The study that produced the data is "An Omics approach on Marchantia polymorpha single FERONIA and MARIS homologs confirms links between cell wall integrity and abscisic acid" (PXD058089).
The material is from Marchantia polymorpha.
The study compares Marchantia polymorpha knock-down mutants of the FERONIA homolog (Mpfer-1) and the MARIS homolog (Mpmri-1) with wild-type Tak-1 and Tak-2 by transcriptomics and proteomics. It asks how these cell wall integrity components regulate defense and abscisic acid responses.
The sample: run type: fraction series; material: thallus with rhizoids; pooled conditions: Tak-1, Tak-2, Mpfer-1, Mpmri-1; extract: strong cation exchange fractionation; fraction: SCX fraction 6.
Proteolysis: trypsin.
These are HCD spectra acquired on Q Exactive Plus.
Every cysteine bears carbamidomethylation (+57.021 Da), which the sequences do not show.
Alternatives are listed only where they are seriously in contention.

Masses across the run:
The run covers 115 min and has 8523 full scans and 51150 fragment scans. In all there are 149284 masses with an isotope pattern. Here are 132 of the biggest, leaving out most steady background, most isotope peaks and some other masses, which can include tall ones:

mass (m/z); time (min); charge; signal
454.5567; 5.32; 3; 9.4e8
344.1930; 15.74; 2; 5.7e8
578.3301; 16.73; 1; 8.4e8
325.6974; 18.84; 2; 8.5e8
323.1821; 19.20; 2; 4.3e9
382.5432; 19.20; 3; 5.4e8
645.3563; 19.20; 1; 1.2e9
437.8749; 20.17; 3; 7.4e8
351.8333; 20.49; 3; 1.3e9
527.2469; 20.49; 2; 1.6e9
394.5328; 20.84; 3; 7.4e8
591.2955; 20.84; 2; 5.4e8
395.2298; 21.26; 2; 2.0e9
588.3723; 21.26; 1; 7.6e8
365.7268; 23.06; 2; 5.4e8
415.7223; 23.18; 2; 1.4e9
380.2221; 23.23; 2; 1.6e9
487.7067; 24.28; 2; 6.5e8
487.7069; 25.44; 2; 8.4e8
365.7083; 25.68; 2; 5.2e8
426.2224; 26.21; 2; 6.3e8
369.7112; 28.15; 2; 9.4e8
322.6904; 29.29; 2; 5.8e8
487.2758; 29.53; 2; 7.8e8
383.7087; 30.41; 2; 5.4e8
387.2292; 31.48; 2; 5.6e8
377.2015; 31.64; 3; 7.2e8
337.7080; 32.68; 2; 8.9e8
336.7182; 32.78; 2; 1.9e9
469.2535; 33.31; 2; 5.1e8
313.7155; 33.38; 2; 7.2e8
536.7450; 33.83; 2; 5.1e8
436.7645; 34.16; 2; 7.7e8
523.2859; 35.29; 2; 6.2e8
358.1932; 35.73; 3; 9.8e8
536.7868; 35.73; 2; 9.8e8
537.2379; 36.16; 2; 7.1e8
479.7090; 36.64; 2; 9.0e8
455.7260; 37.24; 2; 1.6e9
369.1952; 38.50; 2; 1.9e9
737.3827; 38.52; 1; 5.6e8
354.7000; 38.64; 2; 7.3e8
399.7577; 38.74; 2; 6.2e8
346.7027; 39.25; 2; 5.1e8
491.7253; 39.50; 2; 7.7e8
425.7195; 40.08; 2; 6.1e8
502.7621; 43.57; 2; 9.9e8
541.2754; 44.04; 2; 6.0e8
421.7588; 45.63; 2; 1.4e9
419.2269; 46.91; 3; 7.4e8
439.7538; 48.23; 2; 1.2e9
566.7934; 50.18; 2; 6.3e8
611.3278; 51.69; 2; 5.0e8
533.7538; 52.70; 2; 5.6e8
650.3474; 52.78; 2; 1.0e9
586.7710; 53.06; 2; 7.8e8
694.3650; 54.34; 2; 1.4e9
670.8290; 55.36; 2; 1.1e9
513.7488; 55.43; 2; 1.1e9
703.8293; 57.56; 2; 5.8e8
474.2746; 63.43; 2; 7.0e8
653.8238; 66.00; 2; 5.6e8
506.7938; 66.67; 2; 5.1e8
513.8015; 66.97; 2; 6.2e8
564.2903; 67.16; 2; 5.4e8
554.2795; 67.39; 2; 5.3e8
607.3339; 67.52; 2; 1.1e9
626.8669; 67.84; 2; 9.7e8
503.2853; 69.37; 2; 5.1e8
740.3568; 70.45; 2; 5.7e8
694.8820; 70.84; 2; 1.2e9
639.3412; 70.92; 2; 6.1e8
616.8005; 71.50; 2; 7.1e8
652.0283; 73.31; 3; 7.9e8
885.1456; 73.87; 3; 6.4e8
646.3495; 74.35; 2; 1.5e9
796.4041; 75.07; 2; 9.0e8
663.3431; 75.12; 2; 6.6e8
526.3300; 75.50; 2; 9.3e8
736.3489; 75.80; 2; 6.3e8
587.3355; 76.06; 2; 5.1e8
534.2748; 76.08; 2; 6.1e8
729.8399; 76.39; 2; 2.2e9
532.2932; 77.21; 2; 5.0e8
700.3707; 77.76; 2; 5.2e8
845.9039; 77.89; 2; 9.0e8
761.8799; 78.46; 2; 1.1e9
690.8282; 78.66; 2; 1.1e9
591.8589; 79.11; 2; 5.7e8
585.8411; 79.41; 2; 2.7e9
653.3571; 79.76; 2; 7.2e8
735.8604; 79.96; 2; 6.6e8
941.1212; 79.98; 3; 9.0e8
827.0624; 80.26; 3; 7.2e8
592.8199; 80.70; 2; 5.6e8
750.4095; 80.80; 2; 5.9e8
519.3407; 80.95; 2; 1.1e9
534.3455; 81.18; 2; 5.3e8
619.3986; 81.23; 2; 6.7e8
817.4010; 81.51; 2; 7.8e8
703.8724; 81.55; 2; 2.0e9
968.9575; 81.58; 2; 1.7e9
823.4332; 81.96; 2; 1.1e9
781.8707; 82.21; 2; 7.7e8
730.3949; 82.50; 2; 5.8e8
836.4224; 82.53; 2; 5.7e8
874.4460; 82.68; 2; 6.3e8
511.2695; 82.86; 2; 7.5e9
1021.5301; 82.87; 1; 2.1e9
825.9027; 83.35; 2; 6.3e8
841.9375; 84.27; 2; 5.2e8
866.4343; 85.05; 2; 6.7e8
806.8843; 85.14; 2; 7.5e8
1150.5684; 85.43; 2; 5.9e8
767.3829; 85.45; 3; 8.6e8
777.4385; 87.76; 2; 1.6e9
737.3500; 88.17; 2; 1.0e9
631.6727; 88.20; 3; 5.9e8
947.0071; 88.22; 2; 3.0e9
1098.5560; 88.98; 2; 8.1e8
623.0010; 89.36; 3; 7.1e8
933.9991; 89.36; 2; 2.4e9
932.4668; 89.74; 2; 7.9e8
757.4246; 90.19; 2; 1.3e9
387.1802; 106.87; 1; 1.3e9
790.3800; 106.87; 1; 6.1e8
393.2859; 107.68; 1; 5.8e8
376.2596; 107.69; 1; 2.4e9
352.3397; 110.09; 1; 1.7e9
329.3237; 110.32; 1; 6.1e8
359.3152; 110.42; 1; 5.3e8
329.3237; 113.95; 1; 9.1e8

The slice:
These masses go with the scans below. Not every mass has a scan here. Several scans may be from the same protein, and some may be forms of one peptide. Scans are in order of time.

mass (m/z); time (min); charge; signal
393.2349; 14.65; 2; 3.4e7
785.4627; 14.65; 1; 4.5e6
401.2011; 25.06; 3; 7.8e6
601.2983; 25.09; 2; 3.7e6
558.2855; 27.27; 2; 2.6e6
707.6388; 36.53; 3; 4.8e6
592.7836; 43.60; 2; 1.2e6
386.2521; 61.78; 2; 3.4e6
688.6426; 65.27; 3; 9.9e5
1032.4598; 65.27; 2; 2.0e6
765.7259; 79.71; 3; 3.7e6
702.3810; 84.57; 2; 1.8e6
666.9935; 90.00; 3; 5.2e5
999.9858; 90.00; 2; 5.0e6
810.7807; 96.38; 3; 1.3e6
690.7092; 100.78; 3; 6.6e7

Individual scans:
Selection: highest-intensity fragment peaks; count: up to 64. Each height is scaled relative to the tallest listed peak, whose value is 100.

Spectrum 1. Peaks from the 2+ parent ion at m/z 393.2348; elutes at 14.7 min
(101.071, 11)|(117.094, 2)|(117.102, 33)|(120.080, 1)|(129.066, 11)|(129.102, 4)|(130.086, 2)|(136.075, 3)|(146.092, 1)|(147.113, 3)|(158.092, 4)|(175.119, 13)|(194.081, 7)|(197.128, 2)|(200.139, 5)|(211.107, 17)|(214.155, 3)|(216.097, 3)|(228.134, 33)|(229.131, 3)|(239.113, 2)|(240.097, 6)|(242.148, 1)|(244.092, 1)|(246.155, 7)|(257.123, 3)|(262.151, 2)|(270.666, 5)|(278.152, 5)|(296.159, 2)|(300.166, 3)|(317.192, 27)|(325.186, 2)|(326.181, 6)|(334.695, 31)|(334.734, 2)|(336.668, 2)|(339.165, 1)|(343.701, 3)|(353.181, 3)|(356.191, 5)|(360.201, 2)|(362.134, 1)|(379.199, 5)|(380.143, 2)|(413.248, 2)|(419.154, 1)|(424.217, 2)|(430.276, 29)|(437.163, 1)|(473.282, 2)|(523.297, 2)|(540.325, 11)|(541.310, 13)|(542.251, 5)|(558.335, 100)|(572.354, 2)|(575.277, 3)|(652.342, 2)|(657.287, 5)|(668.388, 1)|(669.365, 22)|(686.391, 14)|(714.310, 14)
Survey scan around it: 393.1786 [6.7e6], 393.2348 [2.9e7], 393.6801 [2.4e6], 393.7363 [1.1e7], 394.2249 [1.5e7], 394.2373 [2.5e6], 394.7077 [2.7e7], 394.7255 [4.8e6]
Matched peaks: 175.119 is y1, 246.155 is y2, 317.192 is y3, 430.276 is y4, 558.335 is y5, 686.391 is y6, 343.701 is y6(2+), 228.134 is b2, 356.191 is b3, 158.092 is y1-17, 229.131 is y2-17, 300.166 is y3-17, 413.248 is y4-17, 541.310 is y5-17, 669.365 is y6-17, 211.107 is b2-17, 339.165 is b3-17, 200.139 is a2, 214.155 is internal-QI-28, 242.148 is internal-QI, 257.123 is internal-QQ, 101.071 is Q immonium
Peptide matches:
1) VQQIAAR 0.99
Looks chimeric with: AGDYTMK, 2+, precursor 393.18. Ions: 129.066 is b2, 147.113 is y1, 244.092 is b3, 278.152 is y2, 379.199 is y3, 657.287 is y5, 714.310 is y6

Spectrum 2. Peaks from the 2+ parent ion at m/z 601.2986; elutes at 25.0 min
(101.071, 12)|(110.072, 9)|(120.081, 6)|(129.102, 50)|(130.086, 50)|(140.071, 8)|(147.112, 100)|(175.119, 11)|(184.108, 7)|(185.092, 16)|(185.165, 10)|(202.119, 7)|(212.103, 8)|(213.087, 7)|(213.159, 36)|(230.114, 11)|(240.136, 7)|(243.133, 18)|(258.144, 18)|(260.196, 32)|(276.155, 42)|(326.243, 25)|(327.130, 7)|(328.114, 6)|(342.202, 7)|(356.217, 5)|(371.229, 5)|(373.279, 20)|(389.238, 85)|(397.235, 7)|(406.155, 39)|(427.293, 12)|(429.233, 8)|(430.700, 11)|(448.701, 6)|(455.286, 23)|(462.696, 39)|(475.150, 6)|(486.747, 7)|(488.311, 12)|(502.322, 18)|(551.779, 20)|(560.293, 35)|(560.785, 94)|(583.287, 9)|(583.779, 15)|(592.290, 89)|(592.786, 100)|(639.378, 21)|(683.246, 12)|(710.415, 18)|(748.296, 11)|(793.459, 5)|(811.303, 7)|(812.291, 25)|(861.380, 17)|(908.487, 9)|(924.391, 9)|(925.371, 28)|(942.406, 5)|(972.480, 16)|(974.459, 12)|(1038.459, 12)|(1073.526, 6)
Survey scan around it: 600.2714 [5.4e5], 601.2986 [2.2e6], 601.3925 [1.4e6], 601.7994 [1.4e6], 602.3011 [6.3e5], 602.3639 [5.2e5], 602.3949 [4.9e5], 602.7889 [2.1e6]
Matched peaks: 147.112 is y1, 260.196 is y2, 373.279 is y3, 502.322 is y4, 639.378 is y5, 710.415 is y6, 429.233 is y7(2+), 972.480 is y8, 486.747 is y8(2+), 1073.526 is y9, 230.114 is b2, 942.406 is b8, 129.102 is y1-18, 130.086 is y1-17, 793.459 is y7-64, 908.487 is y8-64, 212.103 is b2-18, 213.087 is b2-17, 327.130 is b3-18, 328.114 is b3-17, 475.150 is b4-17, 683.246 is b6-17, 811.303 is b7-18, 812.291 is b7-17, 406.155 is b7-18(2+), 924.391 is b8-18, 925.371 is b8-17, 462.696 is b8-18(2+), 1038.459 is b9-17, 101.071 is a1, 202.119 is a2, 592.290 is precursor-18(2+), 592.786 is precursor-17(2+), 243.133 is internal-EL, 356.217 is internal-ELI, 110.072 is H immonium
Peptide matches:
1) QTDM[+15.9949]AHELIK 0.99

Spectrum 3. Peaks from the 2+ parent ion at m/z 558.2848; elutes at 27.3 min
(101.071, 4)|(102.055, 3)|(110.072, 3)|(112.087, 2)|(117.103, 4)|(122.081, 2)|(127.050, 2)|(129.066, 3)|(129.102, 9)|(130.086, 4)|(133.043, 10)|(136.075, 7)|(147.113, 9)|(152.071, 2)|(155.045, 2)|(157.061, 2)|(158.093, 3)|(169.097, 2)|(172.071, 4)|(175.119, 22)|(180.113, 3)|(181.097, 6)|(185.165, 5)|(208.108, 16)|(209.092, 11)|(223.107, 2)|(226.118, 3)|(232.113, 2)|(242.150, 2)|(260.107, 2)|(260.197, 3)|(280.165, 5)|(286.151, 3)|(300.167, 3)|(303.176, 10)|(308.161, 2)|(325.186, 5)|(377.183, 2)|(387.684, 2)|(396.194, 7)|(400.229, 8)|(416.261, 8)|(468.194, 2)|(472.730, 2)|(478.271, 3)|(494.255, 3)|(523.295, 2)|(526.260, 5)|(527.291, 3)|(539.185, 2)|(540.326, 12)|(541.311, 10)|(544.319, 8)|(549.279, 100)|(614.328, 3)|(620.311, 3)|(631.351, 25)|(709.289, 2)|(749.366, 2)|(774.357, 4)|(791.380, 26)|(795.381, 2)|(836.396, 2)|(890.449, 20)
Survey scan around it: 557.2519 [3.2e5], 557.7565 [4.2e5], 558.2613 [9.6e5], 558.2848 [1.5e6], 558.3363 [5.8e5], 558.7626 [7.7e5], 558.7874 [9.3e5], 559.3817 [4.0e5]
Matched peaks: 175.119 is y1, 303.176 is y2, 416.261 is y3, 544.319 is y4, 631.351 is y5, 791.380 is y6, 396.194 is y6(2+), 890.449 is y7, 494.255 is y8(2+), 226.118 is b2, 325.186 is b3, 158.093 is y1-17, 286.151 is y2-17, 527.291 is y4-17, 614.328 is y5-17, 774.357 is y6-17, 387.684 is y6-17(2+), 208.108 is b2-18, 209.092 is b2-17, 308.161 is b3-17, 468.194 is b4-17, 795.381 is b7-18, 101.071 is a1, 549.279 is precursor-18(2+), 232.113 is internal-VC-28, 242.150 is internal-QL, 260.107 is internal-VC, 112.087 is R-17 immonium, 133.043 is C(cam) immonium
Peptide matches:
1) QPVCSQLQR 0.99

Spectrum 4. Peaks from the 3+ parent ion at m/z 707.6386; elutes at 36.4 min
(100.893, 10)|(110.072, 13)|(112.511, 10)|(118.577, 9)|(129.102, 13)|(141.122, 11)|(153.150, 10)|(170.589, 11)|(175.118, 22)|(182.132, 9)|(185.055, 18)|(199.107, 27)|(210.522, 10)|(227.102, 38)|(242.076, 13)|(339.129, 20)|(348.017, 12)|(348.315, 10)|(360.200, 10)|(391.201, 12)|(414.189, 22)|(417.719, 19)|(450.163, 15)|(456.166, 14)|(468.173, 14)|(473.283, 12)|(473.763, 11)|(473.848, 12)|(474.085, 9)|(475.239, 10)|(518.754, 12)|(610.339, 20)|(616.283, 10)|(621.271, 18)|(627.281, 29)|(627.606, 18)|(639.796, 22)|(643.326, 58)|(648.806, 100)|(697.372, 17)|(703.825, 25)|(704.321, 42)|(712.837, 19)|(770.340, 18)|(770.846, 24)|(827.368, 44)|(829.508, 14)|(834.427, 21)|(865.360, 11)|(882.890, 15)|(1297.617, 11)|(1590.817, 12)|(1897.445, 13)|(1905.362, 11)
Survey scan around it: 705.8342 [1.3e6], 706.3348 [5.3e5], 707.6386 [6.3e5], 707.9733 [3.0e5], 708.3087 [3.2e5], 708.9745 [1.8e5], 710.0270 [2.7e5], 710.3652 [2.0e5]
Matched peaks: 175.118 is y1, 473.283 is y4, 610.339 is y5, 697.372 is y6, 834.427 is y7, 417.719 is y7(2+), 475.239 is y8(2+), 518.754 is y9(2+), 648.806 is y11(2+), 712.837 is y12(2+), 770.340 is y13(2+), 827.368 is y14(2+), 627.281 is y16(3+), 185.055 is b2, 242.076 is b3, 339.129 is b4, 468.173 is b5, 639.796 is y11-18(2+), 703.825 is y12-18(2+), 704.321 is y12-17(2+), 882.890 is y15-18(2+), 450.163 is b5-18, 199.107 is internal-PE-28, 227.102 is internal-PE, 110.072 is H immonium, 770.846 is y13(2+) 13C
Peptide matches:
1) SN[-17.0265]GPENDQPYSDHSHGIQR 0.70

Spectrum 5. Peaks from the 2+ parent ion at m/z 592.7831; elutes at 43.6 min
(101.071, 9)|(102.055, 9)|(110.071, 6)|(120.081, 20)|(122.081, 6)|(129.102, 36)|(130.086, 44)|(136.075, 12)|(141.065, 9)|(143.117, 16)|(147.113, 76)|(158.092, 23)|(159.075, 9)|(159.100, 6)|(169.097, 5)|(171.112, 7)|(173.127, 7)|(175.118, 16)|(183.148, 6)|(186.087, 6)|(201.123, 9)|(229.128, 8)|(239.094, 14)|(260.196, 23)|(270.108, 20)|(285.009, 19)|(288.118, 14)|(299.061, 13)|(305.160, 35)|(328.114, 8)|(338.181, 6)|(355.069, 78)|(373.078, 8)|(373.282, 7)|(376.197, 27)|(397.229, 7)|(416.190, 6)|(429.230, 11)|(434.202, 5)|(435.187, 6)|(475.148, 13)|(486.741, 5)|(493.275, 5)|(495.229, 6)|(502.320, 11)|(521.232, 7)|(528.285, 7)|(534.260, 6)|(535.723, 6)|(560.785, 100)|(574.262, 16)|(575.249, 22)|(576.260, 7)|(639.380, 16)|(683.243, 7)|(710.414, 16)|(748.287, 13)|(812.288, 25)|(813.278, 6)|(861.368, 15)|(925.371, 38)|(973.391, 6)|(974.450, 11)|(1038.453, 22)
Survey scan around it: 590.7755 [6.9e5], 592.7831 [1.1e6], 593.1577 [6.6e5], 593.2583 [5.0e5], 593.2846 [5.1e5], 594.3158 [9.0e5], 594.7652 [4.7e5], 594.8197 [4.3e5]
Relative to scan 2, this peptide measures about 17.03 Da lighter. Recurring here: that scan's y1, y2, y3, y4, y5, y6, y7(2+) and y8(2+). Shifted by that mass: that scan's b8 to 925.371.
Matched peaks: 147.113 is y1, 260.196 is y2, 373.282 is y3, 502.320 is y4, 639.380 is y5, 710.414 is y6, 429.230 is y7(2+), 486.741 is y8(2+), 328.114 is b3, 475.148 is b4, 683.243 is b6, 812.288 is b7, 925.371 is b8, 1038.453 is b9, 129.102 is y1-18, 130.086 is y1-17, 397.229 is y7-64(2+), 748.287 is b7-64, 861.368 is b8-64, 974.450 is b9-64, 560.785 is precursor-64(2+), 493.275 is internal-HELI, 101.071 is Q immonium, 102.055 is E immonium, 110.071 is H immonium
Peptide matches:
1) [-17.0265]-QTDM[+15.9949]AHELIK 0.99

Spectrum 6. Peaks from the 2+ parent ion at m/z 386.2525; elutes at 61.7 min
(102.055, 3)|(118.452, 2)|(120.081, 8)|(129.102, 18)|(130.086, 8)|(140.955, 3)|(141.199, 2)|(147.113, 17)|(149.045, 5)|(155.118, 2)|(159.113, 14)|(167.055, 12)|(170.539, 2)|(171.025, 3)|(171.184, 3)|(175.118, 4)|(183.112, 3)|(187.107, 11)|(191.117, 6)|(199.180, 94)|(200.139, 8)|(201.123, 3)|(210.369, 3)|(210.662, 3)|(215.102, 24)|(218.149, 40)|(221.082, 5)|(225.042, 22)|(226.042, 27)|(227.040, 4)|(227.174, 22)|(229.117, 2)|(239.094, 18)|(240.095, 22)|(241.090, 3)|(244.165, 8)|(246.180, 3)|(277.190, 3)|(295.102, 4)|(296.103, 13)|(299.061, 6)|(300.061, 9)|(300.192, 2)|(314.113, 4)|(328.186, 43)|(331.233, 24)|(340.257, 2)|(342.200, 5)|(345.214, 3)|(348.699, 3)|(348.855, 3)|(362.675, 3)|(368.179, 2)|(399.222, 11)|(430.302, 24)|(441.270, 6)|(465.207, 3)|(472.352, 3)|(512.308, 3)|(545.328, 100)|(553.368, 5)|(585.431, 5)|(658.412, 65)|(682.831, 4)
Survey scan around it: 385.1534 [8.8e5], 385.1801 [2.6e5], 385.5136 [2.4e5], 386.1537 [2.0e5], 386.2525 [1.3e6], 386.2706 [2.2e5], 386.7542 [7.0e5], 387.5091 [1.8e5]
Matched peaks: 147.113 is y1, 218.149 is y2, 331.233 is y3, 430.302 is y4, 545.328 is y5, 658.412 is y6, 227.174 is b2, 342.200 is b3, 441.270 is b4, 129.102 is y1-18, 130.086 is y1-17, 200.139 is y2-18, 201.123 is y2-17, 199.180 is a2, 187.107 is internal-DV-28, 215.102 is internal-DV, 229.117 is internal-LD, 328.186 is internal-LDV, 399.222 is internal-DVLA
Peptide matches:
1) LLDVLAK 0.98

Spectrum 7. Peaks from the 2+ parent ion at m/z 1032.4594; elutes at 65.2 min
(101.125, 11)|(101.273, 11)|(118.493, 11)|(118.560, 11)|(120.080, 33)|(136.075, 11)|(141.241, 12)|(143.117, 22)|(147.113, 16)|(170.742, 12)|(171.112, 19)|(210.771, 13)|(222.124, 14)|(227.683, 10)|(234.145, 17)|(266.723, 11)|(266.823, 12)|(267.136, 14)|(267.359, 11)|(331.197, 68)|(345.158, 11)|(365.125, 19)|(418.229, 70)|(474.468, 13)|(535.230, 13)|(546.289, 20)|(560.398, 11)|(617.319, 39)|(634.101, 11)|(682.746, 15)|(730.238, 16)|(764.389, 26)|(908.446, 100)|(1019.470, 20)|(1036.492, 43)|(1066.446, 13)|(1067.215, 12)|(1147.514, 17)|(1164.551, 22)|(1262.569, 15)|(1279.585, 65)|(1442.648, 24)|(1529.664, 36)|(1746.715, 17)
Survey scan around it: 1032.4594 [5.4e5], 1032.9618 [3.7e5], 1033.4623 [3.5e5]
Matched peaks: 147.113 is y1, 234.145 is y2, 331.197 is y3, 418.229 is y4, 546.289 is y5, 617.319 is y6, 764.389 is y7, 908.446 is y9, 1036.492 is y10, 1164.551 is y11, 1279.585 is y12, 1442.648 is y13, 1529.664 is y14, 1746.715 is y16, 171.112 is b2, 535.230 is b5, 1019.470 is y10-17, 1262.569 is y12-17, 143.117 is a2, 365.125 is internal-FGC, 120.080 is F immonium, 136.075 is Y immonium
Peptide matches:
1) AVFGCSYDQQGSFAQSPSK 0.99

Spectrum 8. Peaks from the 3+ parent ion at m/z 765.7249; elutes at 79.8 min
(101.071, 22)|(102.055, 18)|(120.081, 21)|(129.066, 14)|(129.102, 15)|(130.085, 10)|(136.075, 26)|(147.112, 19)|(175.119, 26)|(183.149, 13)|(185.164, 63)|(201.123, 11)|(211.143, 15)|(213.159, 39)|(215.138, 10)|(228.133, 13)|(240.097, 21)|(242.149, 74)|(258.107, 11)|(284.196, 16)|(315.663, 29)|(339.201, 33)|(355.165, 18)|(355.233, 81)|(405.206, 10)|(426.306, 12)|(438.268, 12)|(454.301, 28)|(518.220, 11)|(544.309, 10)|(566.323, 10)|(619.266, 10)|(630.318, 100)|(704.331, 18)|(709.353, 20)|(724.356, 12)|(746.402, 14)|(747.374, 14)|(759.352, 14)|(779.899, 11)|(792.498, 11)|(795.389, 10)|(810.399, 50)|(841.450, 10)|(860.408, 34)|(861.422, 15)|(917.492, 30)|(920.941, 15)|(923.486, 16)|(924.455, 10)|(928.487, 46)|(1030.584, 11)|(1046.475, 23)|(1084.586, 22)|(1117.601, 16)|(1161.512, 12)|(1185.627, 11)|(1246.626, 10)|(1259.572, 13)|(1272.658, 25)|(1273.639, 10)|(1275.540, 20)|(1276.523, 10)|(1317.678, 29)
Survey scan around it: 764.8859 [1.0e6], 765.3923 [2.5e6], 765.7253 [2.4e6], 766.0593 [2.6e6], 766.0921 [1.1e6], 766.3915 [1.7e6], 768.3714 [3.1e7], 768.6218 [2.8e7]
Matched peaks: 175.119 is y1, 405.206 is y3, 630.318 is y6, 315.663 is y6(2+), 860.408 is y8, 1046.475 is y10, 1275.540 is y12, 920.941 is y17(2+), 242.149 is b2, 355.233 is b3, 454.301 is b4, 792.498 is b7, 426.306 is a4, 339.201 is internal-PLQ, 438.268 is internal-QLVP, 101.071 is Q immonium, 102.055 is E immonium
Peptide matches:
1) IQLVPLQVQNDGETEPGATER selected as M+1 0.98

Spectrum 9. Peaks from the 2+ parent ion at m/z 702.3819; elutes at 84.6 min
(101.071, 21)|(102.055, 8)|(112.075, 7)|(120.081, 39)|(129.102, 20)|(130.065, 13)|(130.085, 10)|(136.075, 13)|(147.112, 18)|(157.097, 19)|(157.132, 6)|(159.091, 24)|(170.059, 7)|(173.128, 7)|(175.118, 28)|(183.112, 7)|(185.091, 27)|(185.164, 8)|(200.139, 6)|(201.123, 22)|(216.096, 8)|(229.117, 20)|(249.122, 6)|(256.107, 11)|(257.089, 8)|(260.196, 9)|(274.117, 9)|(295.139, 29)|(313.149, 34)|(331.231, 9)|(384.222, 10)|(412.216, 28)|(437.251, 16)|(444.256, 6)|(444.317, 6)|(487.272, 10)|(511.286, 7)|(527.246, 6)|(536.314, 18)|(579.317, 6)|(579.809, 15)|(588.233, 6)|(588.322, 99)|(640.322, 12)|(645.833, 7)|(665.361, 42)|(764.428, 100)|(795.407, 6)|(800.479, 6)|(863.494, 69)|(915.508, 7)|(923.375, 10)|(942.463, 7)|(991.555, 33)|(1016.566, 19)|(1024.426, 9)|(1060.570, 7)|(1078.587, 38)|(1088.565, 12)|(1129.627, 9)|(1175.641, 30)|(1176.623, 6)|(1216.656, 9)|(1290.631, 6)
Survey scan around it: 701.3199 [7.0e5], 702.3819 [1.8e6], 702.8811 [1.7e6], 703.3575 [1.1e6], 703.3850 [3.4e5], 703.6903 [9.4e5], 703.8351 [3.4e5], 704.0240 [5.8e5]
Matched peaks: 175.118 is y1, 437.251 is y3, 536.314 is y4, 665.361 is y5, 764.428 is y6, 863.494 is y7, 991.555 is y8, 1078.587 is y9, 1175.641 is y10, 588.322 is y10(2+), 645.833 is y11(2+), 229.117 is b2, 640.322 is b6, 487.272 is y8-18(2+), 1060.570 is y9-18, 579.317 is y10-18(2+), 579.809 is y10-17(2+), 201.123 is a2, 157.097 is internal-PS-28, 185.091 is internal-PS, 216.096 is internal-SQ, 295.139 is internal-PSQ-18, 313.149 is internal-PSQ, 412.216 is internal-PSQV, 511.286 is internal-PSQVV, 101.071 is Q immonium, 102.055 is E immonium, 136.075 is Y immonium
Peptide matches:
1) LDPSQVVEVYVR 0.99

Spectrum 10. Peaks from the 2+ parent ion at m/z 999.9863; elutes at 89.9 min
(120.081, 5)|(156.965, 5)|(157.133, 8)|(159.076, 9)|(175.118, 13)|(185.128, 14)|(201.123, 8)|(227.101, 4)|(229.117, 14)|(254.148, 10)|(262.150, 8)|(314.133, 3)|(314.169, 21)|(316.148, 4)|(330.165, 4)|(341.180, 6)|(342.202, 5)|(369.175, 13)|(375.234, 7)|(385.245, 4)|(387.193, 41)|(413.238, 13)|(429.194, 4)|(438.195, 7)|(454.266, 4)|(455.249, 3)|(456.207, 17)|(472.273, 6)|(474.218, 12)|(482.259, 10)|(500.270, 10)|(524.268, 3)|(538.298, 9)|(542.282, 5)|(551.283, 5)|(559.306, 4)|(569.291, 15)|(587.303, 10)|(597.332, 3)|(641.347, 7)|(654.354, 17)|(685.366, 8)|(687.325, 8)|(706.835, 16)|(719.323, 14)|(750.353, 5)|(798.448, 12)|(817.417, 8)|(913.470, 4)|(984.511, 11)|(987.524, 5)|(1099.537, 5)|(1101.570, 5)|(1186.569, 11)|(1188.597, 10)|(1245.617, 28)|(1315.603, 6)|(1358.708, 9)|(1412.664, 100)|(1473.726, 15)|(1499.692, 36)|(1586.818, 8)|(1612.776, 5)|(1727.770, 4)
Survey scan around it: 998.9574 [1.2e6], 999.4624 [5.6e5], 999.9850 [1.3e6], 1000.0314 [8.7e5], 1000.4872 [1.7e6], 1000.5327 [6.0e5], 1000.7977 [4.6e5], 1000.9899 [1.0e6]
Matched peaks: 175.118 is y1, 262.150 is y2, 375.234 is y3, 538.298 is y4, 685.366 is y5, 798.448 is y6, 913.470 is y7, 984.511 is y8, 1099.537 is y9, 1186.569 is y10, 1315.603 is y11, 1412.664 is y12, 706.835 is y12(2+), 1499.692 is y13, 750.353 is y13(2+), 1612.776 is y14, 159.076 is b2, 500.270 is b5, 587.303 is b6, 254.148 is b3-18, 369.175 is b4-18, 482.259 is b5-18, 569.291 is b6-18, 472.273 is a5, 559.306 is a6, 201.123 is internal-LS, 227.101 is internal-PE, 229.117 is internal-LD, 314.133 is internal-SPE, 316.148 is internal-DLS, 330.165 is internal-TLD, 342.202 is internal-LDL, 120.081 is F immonium
Peptide matches:
1) GTLDLSPESDADLFYLSR 0.99

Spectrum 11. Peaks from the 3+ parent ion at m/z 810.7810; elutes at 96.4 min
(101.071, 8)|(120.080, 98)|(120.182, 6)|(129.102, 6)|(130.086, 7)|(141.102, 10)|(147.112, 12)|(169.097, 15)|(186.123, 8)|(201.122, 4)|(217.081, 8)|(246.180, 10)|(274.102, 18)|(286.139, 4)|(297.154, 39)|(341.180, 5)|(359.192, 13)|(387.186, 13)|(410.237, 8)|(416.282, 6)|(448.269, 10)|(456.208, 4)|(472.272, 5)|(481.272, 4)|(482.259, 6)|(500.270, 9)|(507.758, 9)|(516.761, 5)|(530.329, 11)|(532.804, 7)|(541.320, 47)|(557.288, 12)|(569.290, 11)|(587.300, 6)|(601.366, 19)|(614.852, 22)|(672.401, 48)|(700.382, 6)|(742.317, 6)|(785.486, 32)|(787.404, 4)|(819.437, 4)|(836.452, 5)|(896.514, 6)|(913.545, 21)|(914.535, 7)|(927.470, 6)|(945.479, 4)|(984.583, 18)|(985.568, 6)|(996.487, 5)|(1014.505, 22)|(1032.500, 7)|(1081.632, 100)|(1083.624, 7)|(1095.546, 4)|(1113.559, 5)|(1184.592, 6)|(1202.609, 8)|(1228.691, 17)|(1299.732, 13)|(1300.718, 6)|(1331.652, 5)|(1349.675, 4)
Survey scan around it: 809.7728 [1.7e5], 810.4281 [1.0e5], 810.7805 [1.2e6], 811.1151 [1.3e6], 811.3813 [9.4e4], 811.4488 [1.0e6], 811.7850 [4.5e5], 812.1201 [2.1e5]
Matched peaks: 147.112 is y1, 246.180 is y2, 416.282 is y4, 530.329 is y5, 601.366 is y6, 672.401 is y7, 785.486 is y8, 913.545 is y9, 984.583 is y10, 1081.632 is y11, 541.320 is y11(2+), 1228.691 is y12, 614.852 is y12(2+), 1299.732 is y13, 217.081 is b2, 274.102 is b3, 387.186 is b4, 500.270 is b5, 587.300 is b6, 700.382 is b7, 787.404 is b8, 945.479 is b10, 1032.500 is b11, 1202.609 is b13, 1349.675 is b14, 129.102 is y1-18, 130.086 is y1-17, 896.514 is y9-17, 532.804 is y11-17(2+), 482.259 is b5-18, 569.290 is b6-18, 927.470 is b10-18, 1014.505 is b11-18, 1113.559 is b12-18, 1184.592 is b13-18, 359.192 is a4, 472.272 is a5, 141.102 is internal-PA-28, 169.097 is internal-PA, 201.122 is internal-LS, 286.139 is internal-DGL, 297.154 is internal-PAQ, 410.237 is internal-PAQL, 481.272 is internal-PAQLA, 101.071 is Q immonium, 120.080 is F immonium
Peptide matches:
1) TDGLLSLSSASVAFPAQLAANGIVK 0.99

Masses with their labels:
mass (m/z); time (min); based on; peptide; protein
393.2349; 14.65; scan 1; VQQIAAR; K Homology domain-containing protein (A0AAF6AYH1)
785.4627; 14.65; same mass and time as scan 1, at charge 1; VQQIAAR; K Homology domain-containing protein (A0AAF6AYH1)
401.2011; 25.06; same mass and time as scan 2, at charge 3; QTDM[+15.9949]AHELIK; K Homology domain-containing protein (A0AAF6AYH1)
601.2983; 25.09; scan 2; QTDM[+15.9949]AHELIK; K Homology domain-containing protein (A0AAF6AYH1)
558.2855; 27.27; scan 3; QPVCSQLQR; Peptidase A1 domain-containing protein (A0AAF6BBI3)
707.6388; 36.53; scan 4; SN[-17.0265]GPENDQPYSDHSHGIQR (uncertain); K Homology domain-containing protein (A0AAF6AYH1), if the peptide is right
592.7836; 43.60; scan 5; [-17.0265]-QTDM[+15.9949]AHELIK; K Homology domain-containing protein (A0AAF6AYH1)
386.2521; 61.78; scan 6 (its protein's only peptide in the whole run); LLDVLAK; CCR4-NOT transcription complex subunit 10 (A0A176VK55) (rests on one peptide)
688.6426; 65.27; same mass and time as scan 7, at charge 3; AVFGCSYDQQGSFAQSPSK; Peptidase A1 domain-containing protein (A0AAF6BBI3)
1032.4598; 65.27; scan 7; AVFGCSYDQQGSFAQSPSK; Peptidase A1 domain-containing protein (A0AAF6BBI3)
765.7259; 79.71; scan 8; IQLVPLQVQNDGETEPGATER selected as M+1; K Homology domain-containing protein (A0AAF6AYH1)
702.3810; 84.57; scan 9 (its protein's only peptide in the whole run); LDPSQVVEVYVR; Ribosomal protein L11 C-terminal domain-containing protein (A0AAF6AWH4) (rests on one peptide)
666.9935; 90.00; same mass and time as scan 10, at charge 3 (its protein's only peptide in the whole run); GTLDLSPESDADLFYLSR; FAD-binding PCMH-type domain-containing protein (A0A176W2R4) (rests on one peptide)
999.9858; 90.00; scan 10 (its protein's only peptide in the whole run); GTLDLSPESDADLFYLSR; FAD-binding PCMH-type domain-containing protein (A0A176W2R4) (rests on one peptide)
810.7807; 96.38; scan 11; TDGLLSLSSASVAFPAQLAANGIVK; Peptidase A1 domain-containing protein (A0AAF6BBI3)
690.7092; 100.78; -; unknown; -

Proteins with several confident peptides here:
- Scans 1, 2, 5 and 8: 3 peptides of K Homology domain-containing protein (Mp_3g07780, A0AAF6AYH1). These scans cover residues 66-72, 272-292 and 302-311 of its 542 residues. Scan 4 may belong here too.
- Scans 3, 7 and 11: 3 peptides of Peptidase A1 domain-containing protein (Mp_4g19220, A0AAF6BBI3). These scans cover residues 243-251 and 299-342 of its 566 residues.